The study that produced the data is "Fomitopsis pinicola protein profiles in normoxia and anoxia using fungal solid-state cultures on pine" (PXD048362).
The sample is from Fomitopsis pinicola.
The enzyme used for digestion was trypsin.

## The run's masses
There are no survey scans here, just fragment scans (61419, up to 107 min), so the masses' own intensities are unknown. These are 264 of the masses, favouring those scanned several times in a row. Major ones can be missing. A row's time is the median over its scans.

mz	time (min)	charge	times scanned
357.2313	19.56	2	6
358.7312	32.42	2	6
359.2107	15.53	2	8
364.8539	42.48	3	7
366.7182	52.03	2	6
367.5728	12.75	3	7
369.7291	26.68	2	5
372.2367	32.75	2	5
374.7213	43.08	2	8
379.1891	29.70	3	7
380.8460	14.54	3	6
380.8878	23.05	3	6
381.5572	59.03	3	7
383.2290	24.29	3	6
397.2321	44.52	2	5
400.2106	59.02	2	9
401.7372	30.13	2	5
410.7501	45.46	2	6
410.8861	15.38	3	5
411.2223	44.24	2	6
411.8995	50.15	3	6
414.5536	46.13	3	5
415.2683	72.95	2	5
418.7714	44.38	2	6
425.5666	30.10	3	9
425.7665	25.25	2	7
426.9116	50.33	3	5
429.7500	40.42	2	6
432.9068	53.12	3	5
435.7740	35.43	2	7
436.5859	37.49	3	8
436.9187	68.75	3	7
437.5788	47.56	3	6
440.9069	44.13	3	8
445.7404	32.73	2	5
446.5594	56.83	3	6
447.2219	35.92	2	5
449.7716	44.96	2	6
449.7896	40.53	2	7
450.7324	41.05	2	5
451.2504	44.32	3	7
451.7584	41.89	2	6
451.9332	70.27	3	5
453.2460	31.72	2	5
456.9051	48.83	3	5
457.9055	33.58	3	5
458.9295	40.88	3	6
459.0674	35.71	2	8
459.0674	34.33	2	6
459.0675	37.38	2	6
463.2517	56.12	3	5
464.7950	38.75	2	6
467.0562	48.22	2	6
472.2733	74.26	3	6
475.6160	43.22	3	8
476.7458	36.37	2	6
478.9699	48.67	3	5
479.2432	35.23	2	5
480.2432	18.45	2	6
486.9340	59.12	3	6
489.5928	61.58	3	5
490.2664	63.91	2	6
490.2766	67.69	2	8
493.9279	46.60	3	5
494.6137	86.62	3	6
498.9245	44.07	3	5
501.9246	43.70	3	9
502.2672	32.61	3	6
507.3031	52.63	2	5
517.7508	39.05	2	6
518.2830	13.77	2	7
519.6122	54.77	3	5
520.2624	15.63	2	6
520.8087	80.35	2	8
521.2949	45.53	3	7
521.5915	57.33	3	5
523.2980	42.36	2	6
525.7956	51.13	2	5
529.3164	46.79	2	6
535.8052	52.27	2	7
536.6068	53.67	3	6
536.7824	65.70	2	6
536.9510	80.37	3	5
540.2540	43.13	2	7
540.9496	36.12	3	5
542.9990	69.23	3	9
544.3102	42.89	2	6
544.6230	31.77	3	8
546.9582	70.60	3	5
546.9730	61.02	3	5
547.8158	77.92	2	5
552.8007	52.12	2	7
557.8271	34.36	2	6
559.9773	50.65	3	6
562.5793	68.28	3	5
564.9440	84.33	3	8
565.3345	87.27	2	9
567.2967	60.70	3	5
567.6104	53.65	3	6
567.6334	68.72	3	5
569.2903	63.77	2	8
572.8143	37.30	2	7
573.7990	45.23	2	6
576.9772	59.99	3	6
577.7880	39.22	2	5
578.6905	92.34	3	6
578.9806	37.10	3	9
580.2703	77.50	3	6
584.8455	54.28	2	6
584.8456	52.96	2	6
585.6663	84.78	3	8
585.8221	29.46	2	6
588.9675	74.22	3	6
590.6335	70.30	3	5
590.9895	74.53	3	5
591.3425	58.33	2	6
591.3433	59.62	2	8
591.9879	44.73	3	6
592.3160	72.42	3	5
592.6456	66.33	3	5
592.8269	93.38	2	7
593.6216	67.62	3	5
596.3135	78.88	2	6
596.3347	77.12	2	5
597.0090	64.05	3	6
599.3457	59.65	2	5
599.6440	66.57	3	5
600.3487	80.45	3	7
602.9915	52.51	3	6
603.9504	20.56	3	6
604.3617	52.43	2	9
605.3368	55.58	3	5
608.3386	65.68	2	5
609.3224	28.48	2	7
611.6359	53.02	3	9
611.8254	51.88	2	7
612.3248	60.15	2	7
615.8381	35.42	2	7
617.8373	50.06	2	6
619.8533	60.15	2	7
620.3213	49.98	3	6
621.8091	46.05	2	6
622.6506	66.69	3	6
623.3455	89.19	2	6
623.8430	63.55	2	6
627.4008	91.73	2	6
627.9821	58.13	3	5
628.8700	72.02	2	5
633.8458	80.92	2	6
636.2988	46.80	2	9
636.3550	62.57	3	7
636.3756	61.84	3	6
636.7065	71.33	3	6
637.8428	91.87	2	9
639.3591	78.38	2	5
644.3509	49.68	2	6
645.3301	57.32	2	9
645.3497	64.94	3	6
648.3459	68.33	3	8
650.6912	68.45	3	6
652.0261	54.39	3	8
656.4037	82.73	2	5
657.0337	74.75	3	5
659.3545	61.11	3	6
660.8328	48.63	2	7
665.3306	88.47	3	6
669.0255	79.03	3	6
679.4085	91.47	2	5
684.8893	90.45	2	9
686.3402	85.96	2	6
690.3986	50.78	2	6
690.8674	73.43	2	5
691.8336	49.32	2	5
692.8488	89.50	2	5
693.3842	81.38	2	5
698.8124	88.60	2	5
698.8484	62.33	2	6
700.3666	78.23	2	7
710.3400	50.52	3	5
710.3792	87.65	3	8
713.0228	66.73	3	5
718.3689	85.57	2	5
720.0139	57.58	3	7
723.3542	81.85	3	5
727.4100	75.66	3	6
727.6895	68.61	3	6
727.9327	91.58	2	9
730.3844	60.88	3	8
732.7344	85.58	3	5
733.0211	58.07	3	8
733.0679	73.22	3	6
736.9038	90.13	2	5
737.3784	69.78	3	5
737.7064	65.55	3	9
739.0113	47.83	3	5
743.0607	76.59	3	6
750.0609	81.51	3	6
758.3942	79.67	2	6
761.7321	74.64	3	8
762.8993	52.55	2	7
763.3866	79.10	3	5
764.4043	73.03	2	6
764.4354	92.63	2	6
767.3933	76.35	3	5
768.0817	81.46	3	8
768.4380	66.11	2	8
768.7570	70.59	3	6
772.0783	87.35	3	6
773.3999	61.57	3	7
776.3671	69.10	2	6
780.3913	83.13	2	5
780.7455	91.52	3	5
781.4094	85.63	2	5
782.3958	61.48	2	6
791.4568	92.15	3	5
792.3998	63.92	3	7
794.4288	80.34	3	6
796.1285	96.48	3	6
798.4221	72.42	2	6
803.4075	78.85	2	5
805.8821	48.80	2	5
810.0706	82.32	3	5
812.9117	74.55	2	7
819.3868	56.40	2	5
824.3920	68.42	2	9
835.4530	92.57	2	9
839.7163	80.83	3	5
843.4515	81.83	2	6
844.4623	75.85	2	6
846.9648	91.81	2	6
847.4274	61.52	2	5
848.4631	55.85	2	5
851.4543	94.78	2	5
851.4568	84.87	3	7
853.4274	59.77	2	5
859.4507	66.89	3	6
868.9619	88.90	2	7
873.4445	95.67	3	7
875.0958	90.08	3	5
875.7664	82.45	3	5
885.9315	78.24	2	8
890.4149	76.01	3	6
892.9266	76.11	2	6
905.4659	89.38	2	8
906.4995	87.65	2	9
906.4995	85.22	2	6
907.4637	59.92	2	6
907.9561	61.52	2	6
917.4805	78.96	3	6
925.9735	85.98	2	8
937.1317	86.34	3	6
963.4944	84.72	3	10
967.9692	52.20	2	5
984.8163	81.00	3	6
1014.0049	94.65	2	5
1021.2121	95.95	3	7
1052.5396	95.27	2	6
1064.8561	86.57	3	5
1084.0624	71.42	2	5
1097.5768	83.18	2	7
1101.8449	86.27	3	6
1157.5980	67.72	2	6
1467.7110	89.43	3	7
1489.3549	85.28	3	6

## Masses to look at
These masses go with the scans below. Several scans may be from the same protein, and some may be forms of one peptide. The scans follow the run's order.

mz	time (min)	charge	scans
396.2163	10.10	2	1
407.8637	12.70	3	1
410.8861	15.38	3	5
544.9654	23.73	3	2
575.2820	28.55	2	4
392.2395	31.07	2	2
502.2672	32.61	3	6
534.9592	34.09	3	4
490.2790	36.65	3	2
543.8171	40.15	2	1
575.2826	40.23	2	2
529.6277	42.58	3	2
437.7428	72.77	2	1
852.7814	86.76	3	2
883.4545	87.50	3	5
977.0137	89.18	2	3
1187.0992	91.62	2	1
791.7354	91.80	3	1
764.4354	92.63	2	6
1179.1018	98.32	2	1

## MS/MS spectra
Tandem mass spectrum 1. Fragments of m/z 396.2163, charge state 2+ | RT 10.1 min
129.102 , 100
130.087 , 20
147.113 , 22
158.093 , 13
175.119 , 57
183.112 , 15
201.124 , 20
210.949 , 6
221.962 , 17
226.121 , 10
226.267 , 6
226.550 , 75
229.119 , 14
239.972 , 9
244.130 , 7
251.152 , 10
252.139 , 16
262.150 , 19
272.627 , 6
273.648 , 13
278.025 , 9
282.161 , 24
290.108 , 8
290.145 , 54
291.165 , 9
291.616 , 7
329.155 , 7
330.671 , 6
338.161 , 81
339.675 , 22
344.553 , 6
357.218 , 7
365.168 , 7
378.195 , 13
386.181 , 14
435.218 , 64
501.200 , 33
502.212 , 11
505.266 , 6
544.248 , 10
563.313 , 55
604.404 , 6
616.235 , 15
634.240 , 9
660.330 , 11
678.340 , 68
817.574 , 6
Best hit: LDKGSGSK, probability 99%
Peak identities:
129.102 y1-H2O
678.340 y7
435.218 y5
563.313 y6
282.161 y6 2+
147.113 y1
339.675 y7 2+
130.087 y1-NH3
201.124 a2
229.119 b2
273.648 y6-NH3 2+
378.195 y4
660.330 y7-H2O
291.165 y3
357.218 b3
330.671 y7-H2O 2+

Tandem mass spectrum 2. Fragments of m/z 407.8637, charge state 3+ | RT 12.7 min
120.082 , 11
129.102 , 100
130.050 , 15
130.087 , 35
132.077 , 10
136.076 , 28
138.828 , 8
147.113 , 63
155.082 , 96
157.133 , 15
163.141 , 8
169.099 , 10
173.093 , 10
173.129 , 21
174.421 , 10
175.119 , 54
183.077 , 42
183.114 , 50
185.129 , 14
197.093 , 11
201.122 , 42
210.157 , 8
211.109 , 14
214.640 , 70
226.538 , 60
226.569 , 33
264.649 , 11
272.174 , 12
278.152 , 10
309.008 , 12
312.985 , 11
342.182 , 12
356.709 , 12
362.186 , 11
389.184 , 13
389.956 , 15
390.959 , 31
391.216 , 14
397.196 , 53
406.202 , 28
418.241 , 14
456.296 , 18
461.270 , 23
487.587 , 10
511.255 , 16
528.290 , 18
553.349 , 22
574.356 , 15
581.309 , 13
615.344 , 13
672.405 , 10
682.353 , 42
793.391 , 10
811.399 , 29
Best hit: no reliable match

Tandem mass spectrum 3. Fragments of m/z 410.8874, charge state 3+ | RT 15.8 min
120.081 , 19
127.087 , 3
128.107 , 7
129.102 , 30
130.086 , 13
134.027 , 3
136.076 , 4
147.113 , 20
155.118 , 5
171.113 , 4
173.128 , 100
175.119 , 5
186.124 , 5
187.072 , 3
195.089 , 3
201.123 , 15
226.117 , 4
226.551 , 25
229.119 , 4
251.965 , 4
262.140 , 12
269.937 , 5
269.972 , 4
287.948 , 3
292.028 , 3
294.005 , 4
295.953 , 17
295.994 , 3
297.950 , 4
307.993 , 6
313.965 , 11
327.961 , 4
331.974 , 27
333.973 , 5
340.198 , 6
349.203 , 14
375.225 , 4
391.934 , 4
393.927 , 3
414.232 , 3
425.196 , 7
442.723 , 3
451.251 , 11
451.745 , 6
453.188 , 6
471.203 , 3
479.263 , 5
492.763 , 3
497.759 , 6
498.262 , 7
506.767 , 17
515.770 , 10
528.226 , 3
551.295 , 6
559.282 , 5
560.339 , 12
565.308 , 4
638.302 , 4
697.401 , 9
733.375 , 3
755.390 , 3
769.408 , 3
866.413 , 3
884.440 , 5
Best hit: TVEGFHGKLDK, probability 99%
Peak identities:
173.128 a2
129.102 y1-H2O
147.113 y1
120.081 F immonium
506.767 y9-H2O 2+
201.123 b2
349.203 y6 2+
130.086 y1-NH3
262.140 y2
560.339 y5
451.251 y8 2+
515.770 y9 2+
697.401 y6
340.198 y6-H2O 2+
186.124 internal GK
565.308 y10 2+
375.225 y3
229.119 internal VE
471.203 internal EGFH
187.072 internal EG
195.089 internal HG

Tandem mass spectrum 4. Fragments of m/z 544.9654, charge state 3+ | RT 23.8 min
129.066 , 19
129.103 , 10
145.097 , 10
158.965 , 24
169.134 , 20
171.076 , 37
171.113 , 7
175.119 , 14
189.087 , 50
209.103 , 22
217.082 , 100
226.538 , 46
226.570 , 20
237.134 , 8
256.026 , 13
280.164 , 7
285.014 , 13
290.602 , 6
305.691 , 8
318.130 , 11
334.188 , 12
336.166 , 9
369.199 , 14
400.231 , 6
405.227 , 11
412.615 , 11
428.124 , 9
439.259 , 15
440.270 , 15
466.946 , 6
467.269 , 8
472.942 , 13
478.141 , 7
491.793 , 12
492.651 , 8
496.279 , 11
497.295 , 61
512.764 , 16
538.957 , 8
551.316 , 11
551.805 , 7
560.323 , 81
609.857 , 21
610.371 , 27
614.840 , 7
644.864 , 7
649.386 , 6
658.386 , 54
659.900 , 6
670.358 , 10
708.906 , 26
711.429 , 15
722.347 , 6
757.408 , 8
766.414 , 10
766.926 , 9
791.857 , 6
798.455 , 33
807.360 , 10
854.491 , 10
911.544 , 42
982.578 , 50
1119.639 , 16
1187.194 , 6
Best hit: TDTPVHALSTLGHRK, probability 99%
Peak identities:
217.082 b2
560.323 y10 2+
497.295 y4
658.386 y12 2+
982.578 y9
189.087 a2
911.544 y8
798.455 y7
610.371 y5
708.906 y13 2+
209.103 internal HA
609.857 y11 2+
1119.639 y10
711.429 y6
440.270 y3
439.259 y12 3+
472.942 y13 3+
491.793 y9 2+
334.188 internal PVH
551.316 y10-H2O 2+
405.227 internal PVHA
318.130 b3
766.414 y14 2+
129.103 y1-H2O
538.957 precursor-H2O 3+
237.134 internal VH
757.408 y14-H2O 2+
305.691 y5 2+
551.805 y10-NH3 2+
171.113 internal LG
649.386 y12-H2O 2+
722.347 b7

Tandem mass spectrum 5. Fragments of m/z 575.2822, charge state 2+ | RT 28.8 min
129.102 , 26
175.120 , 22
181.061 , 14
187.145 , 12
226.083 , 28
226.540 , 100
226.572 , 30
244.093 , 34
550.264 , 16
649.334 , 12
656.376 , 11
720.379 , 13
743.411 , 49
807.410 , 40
Best hit: ENVSAVM(+15.99)IDR, probability 99%
Peak identities:
743.411 y7-CH4SO
807.410 y7
244.093 b2
226.083 b2-H2O
175.120 y1
550.264 y4
720.379 y6
649.334 y5
656.376 y6-CH4SO

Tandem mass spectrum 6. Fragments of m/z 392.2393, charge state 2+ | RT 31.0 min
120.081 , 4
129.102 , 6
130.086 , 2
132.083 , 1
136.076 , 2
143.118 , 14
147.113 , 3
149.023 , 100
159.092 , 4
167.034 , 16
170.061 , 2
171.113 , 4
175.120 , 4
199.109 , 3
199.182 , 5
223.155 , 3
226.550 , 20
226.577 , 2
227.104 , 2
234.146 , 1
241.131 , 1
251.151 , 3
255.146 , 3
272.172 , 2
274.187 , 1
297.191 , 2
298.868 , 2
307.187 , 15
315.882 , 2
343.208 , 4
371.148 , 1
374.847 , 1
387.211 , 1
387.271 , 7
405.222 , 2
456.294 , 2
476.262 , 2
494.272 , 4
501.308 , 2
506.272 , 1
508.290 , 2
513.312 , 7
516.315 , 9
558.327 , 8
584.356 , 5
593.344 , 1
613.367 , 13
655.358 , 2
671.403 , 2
Best hit: AVPELVR, probability 85%; alternatively another sequence or form, probability 15%
Peak identities:
307.187 y5 2+
143.118 a2
613.367 y5
516.315 y4
387.271 y3
171.113 b2
175.120 y1
274.187 y2
Likely co-fragmented peptide: HIATAVAGLAPR, charge 3, m/z 392.90; its peaks: b2 251.151, y2 272.172, y3 343.208, y4 456.294, b5 494.272, y5 513.312, y6 584.356, b6 593.344

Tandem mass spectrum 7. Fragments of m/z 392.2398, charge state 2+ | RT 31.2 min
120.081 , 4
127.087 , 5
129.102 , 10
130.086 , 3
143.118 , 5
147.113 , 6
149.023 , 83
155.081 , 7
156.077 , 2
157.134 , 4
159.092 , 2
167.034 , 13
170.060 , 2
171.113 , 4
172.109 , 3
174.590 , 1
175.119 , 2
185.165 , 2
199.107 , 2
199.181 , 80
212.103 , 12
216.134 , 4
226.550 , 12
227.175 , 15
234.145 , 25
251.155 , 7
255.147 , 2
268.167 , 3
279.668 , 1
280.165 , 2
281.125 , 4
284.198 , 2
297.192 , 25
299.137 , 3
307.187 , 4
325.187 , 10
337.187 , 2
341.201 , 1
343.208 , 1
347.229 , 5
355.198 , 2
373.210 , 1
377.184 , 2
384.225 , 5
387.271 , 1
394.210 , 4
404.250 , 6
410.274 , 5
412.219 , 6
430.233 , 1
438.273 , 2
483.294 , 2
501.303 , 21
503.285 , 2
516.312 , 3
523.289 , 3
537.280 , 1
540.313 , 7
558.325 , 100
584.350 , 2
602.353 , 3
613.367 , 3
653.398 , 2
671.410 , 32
The same neutral mass and time as scan 6, whose b2, y3, y4, y5 and y5 2+ recur. So this is probably the same peptide, though this scan can't settle it alone.
Best hit: not identified
Some peaks fit a peptide that may have been co-isolated: LLGPGLSK, charge 2, m/z 392.75; its peaks: y1 147.113, b2 227.175, y2 234.145, b3 284.198, y3 347.229, y4 404.250, b5 438.273, y5 501.303, y6 558.325, y7 671.410

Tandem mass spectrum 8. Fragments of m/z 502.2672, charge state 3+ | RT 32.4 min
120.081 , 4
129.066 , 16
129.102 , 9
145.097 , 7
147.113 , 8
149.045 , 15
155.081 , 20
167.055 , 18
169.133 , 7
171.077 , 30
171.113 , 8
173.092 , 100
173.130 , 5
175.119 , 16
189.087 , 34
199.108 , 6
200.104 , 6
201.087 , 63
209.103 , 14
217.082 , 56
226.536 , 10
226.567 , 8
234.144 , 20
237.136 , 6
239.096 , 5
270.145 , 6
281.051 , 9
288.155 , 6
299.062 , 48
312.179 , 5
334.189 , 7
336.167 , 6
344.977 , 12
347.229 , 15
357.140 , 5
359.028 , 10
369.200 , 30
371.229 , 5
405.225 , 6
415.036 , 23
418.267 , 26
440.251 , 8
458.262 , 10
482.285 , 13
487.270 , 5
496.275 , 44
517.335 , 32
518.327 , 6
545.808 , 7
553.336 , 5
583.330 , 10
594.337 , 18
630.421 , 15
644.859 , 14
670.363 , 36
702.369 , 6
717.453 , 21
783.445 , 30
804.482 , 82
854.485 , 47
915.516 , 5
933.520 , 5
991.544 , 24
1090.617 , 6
Compared with scan 4, this peptide measures about 128.09 Da lighter. The peaks in common include that scan's b2. Shifted by that mass: scan 4's y3 to 312.179 (y2 here), y4 to 369.200 (y3 here), y5 to 482.285 (y4 here), y6 to 583.330 (y5 here), y7 to 670.363 (y6 here).
Best hit: TDTPVHALSTLGHR, probability 99%
Peak identities:
217.082 b2
854.485 y8
496.275 y9 2+
670.363 y6
189.087 a2
783.445 y7
369.200 y3
991.544 y9
594.337 y11 2+
175.119 y1
644.859 y12 2+
482.285 y4
583.330 y5
334.189 internal PVH
545.808 y10 2+
702.369 y13 2+
1090.617 y10
405.225 internal PVHA
487.270 y9-H2O 2+
312.179 y2
Likely co-fragmented peptide: AESSIVALSK, charge 2, m/z 502.78; its peaks: y1 147.113, b2 201.087, y2 234.144, y3 347.229, y4 418.267, y5 517.335, y6 630.421, y7 717.453, y8 804.482, y9 933.520

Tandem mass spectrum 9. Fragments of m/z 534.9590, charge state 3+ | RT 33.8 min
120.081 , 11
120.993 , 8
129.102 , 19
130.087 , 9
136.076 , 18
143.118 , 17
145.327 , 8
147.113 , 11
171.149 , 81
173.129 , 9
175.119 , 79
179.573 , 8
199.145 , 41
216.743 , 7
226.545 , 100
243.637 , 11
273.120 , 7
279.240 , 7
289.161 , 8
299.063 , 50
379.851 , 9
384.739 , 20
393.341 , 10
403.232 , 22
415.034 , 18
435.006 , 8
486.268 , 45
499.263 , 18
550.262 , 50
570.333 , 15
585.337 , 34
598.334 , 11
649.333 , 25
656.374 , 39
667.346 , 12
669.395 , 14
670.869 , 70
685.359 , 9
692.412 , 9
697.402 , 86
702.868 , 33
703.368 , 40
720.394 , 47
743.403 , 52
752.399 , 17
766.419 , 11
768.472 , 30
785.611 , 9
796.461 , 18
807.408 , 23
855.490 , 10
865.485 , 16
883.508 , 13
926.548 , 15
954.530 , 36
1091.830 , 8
Relative to scan 5, this peptide measures about 453.31 Da heavier. The peaks in common include that scan's y1, y4, y5 and y7. Shifted by that mass: scan 5's b2 to 697.402 (b6 here).
Best hit: VVVRENVSAVM(+15.99)IDR, probability 99%
Peak identities:
697.402 b6
171.149 a2
175.119 y1
670.869 y12-CH4SO 2+
743.403 y13-H2O 2+
550.262 y4
486.268 y4-CH4SO
199.145 b2
703.368 y12 2+ M+1
656.374 y6-CH4SO
954.530 b9
585.337 y5-CH4SO
702.868 y12 2+
768.472 a7
649.333 y5
807.408 y7
403.232 y3
796.461 b7
499.263 internal VREN
752.399 y13 2+
865.485 b8-H2O
926.548 a9
883.508 b8
273.120 y2-NH3

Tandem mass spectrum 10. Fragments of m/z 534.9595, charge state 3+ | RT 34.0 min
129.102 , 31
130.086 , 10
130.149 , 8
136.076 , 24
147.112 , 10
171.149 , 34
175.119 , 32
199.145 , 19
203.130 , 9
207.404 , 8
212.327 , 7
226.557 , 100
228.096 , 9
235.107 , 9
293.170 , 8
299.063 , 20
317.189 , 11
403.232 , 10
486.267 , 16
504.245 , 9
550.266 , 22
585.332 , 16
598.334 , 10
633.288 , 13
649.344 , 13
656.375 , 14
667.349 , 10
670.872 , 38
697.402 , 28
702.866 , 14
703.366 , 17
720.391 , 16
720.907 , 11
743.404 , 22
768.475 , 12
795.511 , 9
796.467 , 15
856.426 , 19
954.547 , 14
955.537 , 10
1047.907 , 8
Same precursor as scan 9 and at about the same time. Shared peaks include scan 9's b6, b7, b9, y1, y3, y4, y5 and y12 2+.
Best hit: VVVRENVSAVM(+15.99)IDR, probability 99%
Peak identities:
670.872 y12-CH4SO 2+
171.149 a2
175.119 y1
697.402 b6
550.266 y4
743.404 y13-H2O 2+
199.145 b2
703.366 y12 2+ M+1
486.267 y4-CH4SO
796.467 b7
702.866 y12 2+
954.547 b9
656.375 y6-CH4SO
649.344 y5
768.475 a7
403.232 y3

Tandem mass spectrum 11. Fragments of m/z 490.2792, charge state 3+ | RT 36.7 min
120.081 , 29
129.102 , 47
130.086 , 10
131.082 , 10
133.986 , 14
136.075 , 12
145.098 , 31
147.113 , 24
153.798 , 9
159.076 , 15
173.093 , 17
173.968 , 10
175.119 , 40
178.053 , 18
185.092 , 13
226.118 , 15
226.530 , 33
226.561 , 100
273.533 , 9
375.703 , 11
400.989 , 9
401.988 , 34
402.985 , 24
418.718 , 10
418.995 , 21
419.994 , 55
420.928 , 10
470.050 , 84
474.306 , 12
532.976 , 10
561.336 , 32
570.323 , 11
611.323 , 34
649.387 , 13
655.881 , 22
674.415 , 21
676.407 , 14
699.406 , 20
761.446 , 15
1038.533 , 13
Best hit: ASARPQPSLSSLVR, probability 99%
Peak identities:
175.119 y1
611.323 b6
561.336 y5
655.881 y12 2+
674.415 y6
699.406 y13 2+
761.446 y7
159.076 b2
474.306 y4
131.082 a2

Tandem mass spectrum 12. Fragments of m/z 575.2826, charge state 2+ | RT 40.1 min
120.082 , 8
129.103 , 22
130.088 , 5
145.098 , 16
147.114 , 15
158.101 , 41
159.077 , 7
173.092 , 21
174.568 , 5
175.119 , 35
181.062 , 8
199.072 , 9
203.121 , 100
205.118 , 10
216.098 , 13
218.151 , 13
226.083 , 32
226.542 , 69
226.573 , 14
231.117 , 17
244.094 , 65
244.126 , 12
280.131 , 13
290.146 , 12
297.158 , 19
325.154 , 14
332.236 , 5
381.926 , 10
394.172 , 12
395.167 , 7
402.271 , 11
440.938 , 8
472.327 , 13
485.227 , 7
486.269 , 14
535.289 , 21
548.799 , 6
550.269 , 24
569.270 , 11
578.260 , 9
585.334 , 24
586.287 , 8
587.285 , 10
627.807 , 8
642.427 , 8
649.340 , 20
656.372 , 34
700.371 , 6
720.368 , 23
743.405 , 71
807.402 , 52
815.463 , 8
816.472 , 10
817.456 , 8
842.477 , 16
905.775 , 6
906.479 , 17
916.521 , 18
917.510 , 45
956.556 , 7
Same precursor as scan 5, but 11 min later. Recurring here: that scan's b2, y1, y4, y5, y6 and y7.
Best hit: ENVSAVM(+15.99)IDR, probability 99%
Peak identities:
743.405 y7-CH4SO
244.094 b2
807.402 y7
175.119 y1
656.372 y6-CH4SO
226.083 b2-H2O
585.334 y5-CH4SO
550.269 y4
720.368 y6
649.340 y5
906.479 y8
842.477 y8-CH4SO
486.269 y4-CH4SO
325.154 b3-H2O
216.098 a2
290.146 y2

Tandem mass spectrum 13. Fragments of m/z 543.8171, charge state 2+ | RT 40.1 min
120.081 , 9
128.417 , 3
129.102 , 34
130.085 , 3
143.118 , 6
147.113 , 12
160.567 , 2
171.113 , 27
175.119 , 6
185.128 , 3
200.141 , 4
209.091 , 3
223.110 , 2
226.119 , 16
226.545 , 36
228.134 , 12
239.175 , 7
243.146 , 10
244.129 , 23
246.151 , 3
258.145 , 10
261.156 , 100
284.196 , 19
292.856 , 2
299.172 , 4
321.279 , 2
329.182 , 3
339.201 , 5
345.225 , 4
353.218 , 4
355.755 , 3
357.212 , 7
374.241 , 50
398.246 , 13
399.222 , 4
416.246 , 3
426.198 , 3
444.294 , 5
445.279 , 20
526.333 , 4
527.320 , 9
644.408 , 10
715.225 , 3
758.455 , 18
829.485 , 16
Best hit: SGLANVTVVAR, probability 99%
Peak identities:
758.455 y7
829.485 y8
258.145 b3
644.408 y6
175.119 y1
444.294 y4
345.225 y3
426.198 b5-NH3
329.182 b4

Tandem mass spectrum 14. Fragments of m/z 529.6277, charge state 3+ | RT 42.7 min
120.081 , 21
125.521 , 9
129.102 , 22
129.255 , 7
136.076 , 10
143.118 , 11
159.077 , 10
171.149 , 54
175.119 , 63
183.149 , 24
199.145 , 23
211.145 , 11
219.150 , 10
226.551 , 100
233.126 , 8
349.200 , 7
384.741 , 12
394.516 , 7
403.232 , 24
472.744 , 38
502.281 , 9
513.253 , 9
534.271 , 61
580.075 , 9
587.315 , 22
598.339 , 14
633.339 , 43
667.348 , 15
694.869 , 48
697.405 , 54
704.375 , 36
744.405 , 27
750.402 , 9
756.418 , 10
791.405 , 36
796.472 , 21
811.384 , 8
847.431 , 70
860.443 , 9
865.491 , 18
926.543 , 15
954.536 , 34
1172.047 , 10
Against scan 9, this peptide measures about 15.99 Da lighter. The peaks in common include that scan's b2, b6, b7, b9, y1 and y3. Shifted by that mass, divided by the ion's charge: that scan's y4 to 534.271, y5 to 633.339, y7 to 791.405, y12 2+ to 694.869, y13 2+ to 744.405.
Best hit: VVVRENVSAVMIDR, probability 99%
Peak identities:
175.119 y1
534.271 y4
171.149 a2
697.405 b6
694.869 y12 2+
633.339 y5
704.375 y6
791.405 y7
954.536 b9
744.405 y13 2+
403.232 y3
199.145 b2
796.472 b7
865.491 b8-H2O
926.543 a9
219.150 b4-NH3 2+
159.077 internal SA
349.200 b6 2+

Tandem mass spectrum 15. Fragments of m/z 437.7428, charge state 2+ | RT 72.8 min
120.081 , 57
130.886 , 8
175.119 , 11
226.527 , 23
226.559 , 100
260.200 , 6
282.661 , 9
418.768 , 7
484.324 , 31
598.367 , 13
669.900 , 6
Best hit: EFNVLPR, probability 99%
Peak identities:
120.081 F immonium
484.324 y4
598.367 y5
175.119 y1

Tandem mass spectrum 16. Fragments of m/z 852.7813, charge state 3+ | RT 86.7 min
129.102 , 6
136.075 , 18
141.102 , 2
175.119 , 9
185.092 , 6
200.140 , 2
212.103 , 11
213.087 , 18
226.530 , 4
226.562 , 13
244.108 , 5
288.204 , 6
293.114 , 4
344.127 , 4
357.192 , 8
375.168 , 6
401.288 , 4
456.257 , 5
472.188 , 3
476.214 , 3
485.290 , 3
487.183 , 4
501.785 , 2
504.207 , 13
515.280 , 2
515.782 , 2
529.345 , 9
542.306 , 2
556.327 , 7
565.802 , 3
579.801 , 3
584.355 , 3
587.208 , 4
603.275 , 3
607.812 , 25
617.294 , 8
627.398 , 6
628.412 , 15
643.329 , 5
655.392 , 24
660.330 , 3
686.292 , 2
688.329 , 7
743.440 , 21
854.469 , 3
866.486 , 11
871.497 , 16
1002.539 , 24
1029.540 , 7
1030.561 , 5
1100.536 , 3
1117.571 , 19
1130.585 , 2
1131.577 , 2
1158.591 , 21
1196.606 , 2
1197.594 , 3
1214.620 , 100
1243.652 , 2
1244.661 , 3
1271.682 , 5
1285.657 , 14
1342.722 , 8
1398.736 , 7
Best hit: AKGWIVPNYELAPDMQDVQILR, probability 99%
Peak identities:
1214.620 y10
607.812 y10 2+
655.392 b6
1002.539 y8
743.440 y6
1158.591 b10
1117.571 y9
213.087 internal PD
136.075 Y immonium
871.497 y7
628.412 y5
1285.657 y11
504.207 internal PNYE
212.103 internal PN
866.486 b8
175.119 y1
529.345 y4
1342.722 b12
357.192 internal GWI
617.294 internal PNYEL
1398.736 y12
1029.540 b9
688.329 internal PNYELA
556.327 b5
375.168 internal PNY
185.092 internal PD-CO
627.398 a6
288.204 y2
456.257 internal GWIV
244.108 internal GW
643.329 y11 2+
1271.682 b11
401.288 y3
344.127 internal PDM
293.114 internal YE
472.188 internal PDMQ
854.469 y7-NH3
1197.594 y10-NH3
579.801 b10 2+
485.290 internal KGWI
1100.536 y9-NH3
200.140 b2
515.782 b9 2+ M+1
1196.606 y10-H2O
515.280 b9 2+

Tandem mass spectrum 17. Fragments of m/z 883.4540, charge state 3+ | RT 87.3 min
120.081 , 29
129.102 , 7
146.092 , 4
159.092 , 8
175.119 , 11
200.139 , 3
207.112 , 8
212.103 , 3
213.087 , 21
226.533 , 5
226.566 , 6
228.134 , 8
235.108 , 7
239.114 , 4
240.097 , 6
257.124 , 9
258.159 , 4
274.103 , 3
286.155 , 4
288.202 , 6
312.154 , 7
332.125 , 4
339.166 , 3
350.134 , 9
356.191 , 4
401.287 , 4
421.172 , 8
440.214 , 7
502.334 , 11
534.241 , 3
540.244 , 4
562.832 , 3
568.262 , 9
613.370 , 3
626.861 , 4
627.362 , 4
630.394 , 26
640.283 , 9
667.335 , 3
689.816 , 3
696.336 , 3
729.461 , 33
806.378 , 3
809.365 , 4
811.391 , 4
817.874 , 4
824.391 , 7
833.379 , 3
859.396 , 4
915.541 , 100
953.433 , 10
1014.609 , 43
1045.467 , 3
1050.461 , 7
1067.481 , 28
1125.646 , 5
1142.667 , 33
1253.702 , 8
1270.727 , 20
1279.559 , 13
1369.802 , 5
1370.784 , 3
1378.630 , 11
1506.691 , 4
Best hit: FSDAFKQENPDVQQVWVQTLLR, probability 99%
Peak identities:
915.541 y7
1014.609 y8
729.461 y6
1142.667 y9
120.081 F immonium
1067.481 b9
630.394 y5
213.087 internal PD
1270.727 y10
1279.559 b11
502.334 y4
175.119 y1
1378.630 b12
953.433 b8
257.124 internal QQ
350.134 b3
640.283 b11 2+
159.092 W immonium
421.172 b4
207.112 a2
228.134 internal VQ
1253.702 y10-NH3
235.108 b2
824.391 b7
312.154 internal PDV
1050.461 b9-NH3
440.214 internal PDVQ
288.202 y2
1369.802 y11
1125.646 y9-NH3
627.362 y10-H2O 2+ M+1
356.191 internal VQQ
258.159 internal VW-CO
401.287 y3
286.155 internal VW
817.874 b14 2+
332.125 b3-H2O
626.861 y10-H2O 2+
1506.691 b13
809.365 b14-NH3 2+
689.816 b12 2+
534.241 b9 2+
613.370 y5-NH3
200.139 internal VQ-CO
696.336 b6
806.378 b7-H2O
562.832 y9-H2O 2+
274.103 internal SDA
212.103 internal NP

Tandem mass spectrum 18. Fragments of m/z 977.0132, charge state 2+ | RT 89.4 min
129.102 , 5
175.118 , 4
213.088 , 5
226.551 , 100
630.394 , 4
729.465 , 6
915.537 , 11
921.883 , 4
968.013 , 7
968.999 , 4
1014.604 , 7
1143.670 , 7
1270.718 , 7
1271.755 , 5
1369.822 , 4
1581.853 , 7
Against scan 17, the neutral mass is about 695.33 Da lighter. Recurring here: that scan's y1, y5, y6, y7, y8, y10 and y11.
Best hit: QENPDVQQVWVQTLLR, probability 99%
Peak identities:
915.537 y7
1270.718 y10
1581.853 y13
968.013 precursor-H2O 2+
1014.604 y8
729.465 y6
1369.822 y11
630.394 y5
175.118 y1

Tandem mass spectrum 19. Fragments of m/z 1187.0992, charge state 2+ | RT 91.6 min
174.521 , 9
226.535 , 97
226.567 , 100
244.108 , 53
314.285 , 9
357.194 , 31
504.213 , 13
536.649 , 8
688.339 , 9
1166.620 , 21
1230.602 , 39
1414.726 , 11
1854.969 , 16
Best hit: GWIVPNYELAPDM(+15.99)QDVQILR, probability 60%; alternatively another sequence or form, probability 40%
Peak identities:
244.108 b2
1230.602 y10
357.194 b3
1166.620 y10-CH4SO
504.213 internal PNYE
1414.726 y12

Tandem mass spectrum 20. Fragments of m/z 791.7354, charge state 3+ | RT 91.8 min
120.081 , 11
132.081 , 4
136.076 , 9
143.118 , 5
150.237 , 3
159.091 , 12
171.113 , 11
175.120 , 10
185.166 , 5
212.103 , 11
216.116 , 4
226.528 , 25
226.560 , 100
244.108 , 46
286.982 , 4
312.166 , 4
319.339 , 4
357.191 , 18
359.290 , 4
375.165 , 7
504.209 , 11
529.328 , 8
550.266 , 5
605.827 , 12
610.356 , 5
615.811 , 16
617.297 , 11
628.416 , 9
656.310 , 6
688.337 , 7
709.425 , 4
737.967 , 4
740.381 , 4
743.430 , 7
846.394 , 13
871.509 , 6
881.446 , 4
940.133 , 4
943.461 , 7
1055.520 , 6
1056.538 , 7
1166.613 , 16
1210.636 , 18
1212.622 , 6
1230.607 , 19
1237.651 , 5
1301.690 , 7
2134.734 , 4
Compared with scan 16, this peptide measures about 183.14 Da lighter. Recurring here: that scan's y1, y5, y6 and y7.
Best hit: GWIVPNYELAPDM(+15.99)QDVQILR, probability 90%
Peak identities:
244.108 b2
1230.607 y10
357.191 b3
1166.613 y10-CH4SO
615.811 y10 2+
159.091 W immonium
504.209 internal PNYE
617.297 internal PNYEL
175.120 y1
136.076 Y immonium
628.416 y5
743.430 y6
375.165 internal PNY
1056.538 y18-H2O 2+
1212.622 y10-H2O
1055.520 b9-NH3
871.509 y7
1237.651 y11-CH4SO
216.116 a2

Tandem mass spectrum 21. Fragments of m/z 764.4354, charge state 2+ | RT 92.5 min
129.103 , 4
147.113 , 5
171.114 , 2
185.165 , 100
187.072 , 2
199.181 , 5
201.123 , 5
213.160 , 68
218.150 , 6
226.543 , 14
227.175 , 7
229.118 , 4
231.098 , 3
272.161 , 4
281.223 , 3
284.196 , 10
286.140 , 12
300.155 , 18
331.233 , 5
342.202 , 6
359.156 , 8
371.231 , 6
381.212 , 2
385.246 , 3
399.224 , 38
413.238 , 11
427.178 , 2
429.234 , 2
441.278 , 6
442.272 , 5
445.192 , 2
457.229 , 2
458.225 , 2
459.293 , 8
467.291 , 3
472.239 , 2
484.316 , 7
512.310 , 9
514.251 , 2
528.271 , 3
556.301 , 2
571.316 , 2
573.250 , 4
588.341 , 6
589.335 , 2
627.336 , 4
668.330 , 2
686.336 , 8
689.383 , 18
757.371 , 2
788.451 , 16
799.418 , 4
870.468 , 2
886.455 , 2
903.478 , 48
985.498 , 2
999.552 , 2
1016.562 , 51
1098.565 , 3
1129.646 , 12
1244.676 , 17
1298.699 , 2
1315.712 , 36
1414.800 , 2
Best hit: LVADIIDVTEQLAK, probability 99%
Peak identities:
185.165 a2
213.160 b2
1016.562 y9
903.478 y8
399.224 b4
1315.712 y12
300.155 internal ADI
689.383 y6
1244.676 y11
788.451 y7
286.140 internal VAD
1129.646 y10
413.238 internal ADII
284.196 b3
512.310 b5
459.293 y4
359.156 internal TEQ
484.316 a5
227.175 internal II
371.231 a4
588.341 y5
218.150 y2
342.202 internal DII
331.233 y3
199.181 internal II-CO
201.123 y2-NH3
147.113 y1
229.118 internal DI
129.103 y1-H2O
231.098 internal TE
171.114 internal VA
472.239 internal TEQL
445.192 internal DVTE
457.229 internal DIID
458.225 internal VTEQ
187.072 internal AD
429.234 internal IDVT
381.212 b4-H2O
886.455 y8-NH3

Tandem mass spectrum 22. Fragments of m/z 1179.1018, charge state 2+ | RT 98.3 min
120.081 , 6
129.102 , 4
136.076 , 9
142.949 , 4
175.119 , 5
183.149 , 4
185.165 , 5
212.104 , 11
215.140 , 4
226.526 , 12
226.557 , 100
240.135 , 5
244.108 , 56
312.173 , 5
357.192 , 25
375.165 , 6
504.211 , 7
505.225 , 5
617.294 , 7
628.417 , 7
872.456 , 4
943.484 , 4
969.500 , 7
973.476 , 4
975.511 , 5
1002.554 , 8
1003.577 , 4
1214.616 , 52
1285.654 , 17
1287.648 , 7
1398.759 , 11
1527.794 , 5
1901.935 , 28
Relative to scan 20, this peptide measures about 16.00 Da lighter. Shared peaks include scan 20's b2, b3, y1 and y5. Shifted by that mass: scan 20's y10 to 1214.616.
Best hit: GWIVPNYELAPDMQDVQILR, probability 99%
Peak identities:
244.108 b2
1214.616 y10
1901.935 y16
357.192 b3
1285.654 y11
212.104 internal PN
1398.759 y12
136.076 Y immonium
1002.554 y8
617.294 internal PNYEL
628.417 y5
504.211 internal PNYE
375.165 internal PNY
1527.794 y13
175.119 y1

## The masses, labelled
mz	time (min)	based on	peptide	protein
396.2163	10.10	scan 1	LDKGSGSK	Glutamate decarboxylase (S8ESI2)
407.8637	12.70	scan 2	no label	-
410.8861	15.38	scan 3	TVEGFHGKLDK	Glutamate decarboxylase (S8ESI2)
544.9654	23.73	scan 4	TDTPVHALSTLGHRK	Glutamate decarboxylase (S8ESI2)
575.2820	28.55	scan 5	ENVSAVM(+15.99)IDR	Glutamate decarboxylase (S8ESI2)
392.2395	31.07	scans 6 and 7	AVPELVR	6-phosphogluconate dehydrogenase C-terminal domain-like protein (S8E643)
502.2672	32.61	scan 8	TDTPVHALSTLGHR	Glutamate decarboxylase (S8ESI2)
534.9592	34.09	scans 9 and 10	VVVRENVSAVM(+15.99)IDR	Glutamate decarboxylase (S8ESI2)
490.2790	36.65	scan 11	ASARPQPSLSSLVR	Proline dehydrogenase (S8DP62)
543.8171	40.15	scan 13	SGLANVTVVAR	6-phosphogluconate dehydrogenase C-terminal domain-like protein (S8E643)
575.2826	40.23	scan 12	ENVSAVM(+15.99)IDR	Glutamate decarboxylase (S8ESI2)
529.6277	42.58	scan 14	VVVRENVSAVMIDR	Glutamate decarboxylase (S8ESI2)
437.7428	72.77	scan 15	EFNVLPR	Proline dehydrogenase (S8DP62)
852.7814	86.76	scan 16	AKGWIVPNYELAPDMQDVQILR	Glutamate decarboxylase (S8ESI2)
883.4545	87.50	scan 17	FSDAFKQENPDVQQVWVQTLLR	Glutamate decarboxylase (S8ESI2)
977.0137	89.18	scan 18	QENPDVQQVWVQTLLR	Glutamate decarboxylase (S8ESI2)
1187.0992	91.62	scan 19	GWIVPNYELAPDM(+15.99)QDVQILR (uncertain)	Glutamate decarboxylase (S8ESI2), if the peptide is right
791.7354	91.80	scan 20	GWIVPNYELAPDM(+15.99)QDVQILR	Glutamate decarboxylase (S8ESI2)
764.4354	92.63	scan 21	LVADIIDVTEQLAK	Glutamate decarboxylase (S8ESI2)
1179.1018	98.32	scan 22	GWIVPNYELAPDMQDVQILR	Glutamate decarboxylase (S8ESI2)

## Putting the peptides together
- Scans 1, 3, 4, 5, 8, 9, 10, 12, 14, 16, 17, 18, 20, 21 and 22: 11 peptides of Glutamate decarboxylase (FOMPIDRAFT_1056929, S8ESI2, Fomitopsis schrenkii). These scans cover residues 424-526 of its 535 residues. Scan 19 may belong here too.
- Scans 6 and 13: 2 peptides of 6-phosphogluconate dehydrogenase C-terminal domain-like protein (FOMPIDRAFT_1122408, S8E643, Fomitopsis schrenkii). These scans cover residues 27-37 and 87-93 of its 386 residues.
- Scans 11 and 15: 2 peptides of Proline dehydrogenase (FOMPIDRAFT_162757, S8DP62, Fomitopsis schrenkii). These scans cover residues 76-89 and 328-334 of its 591 residues.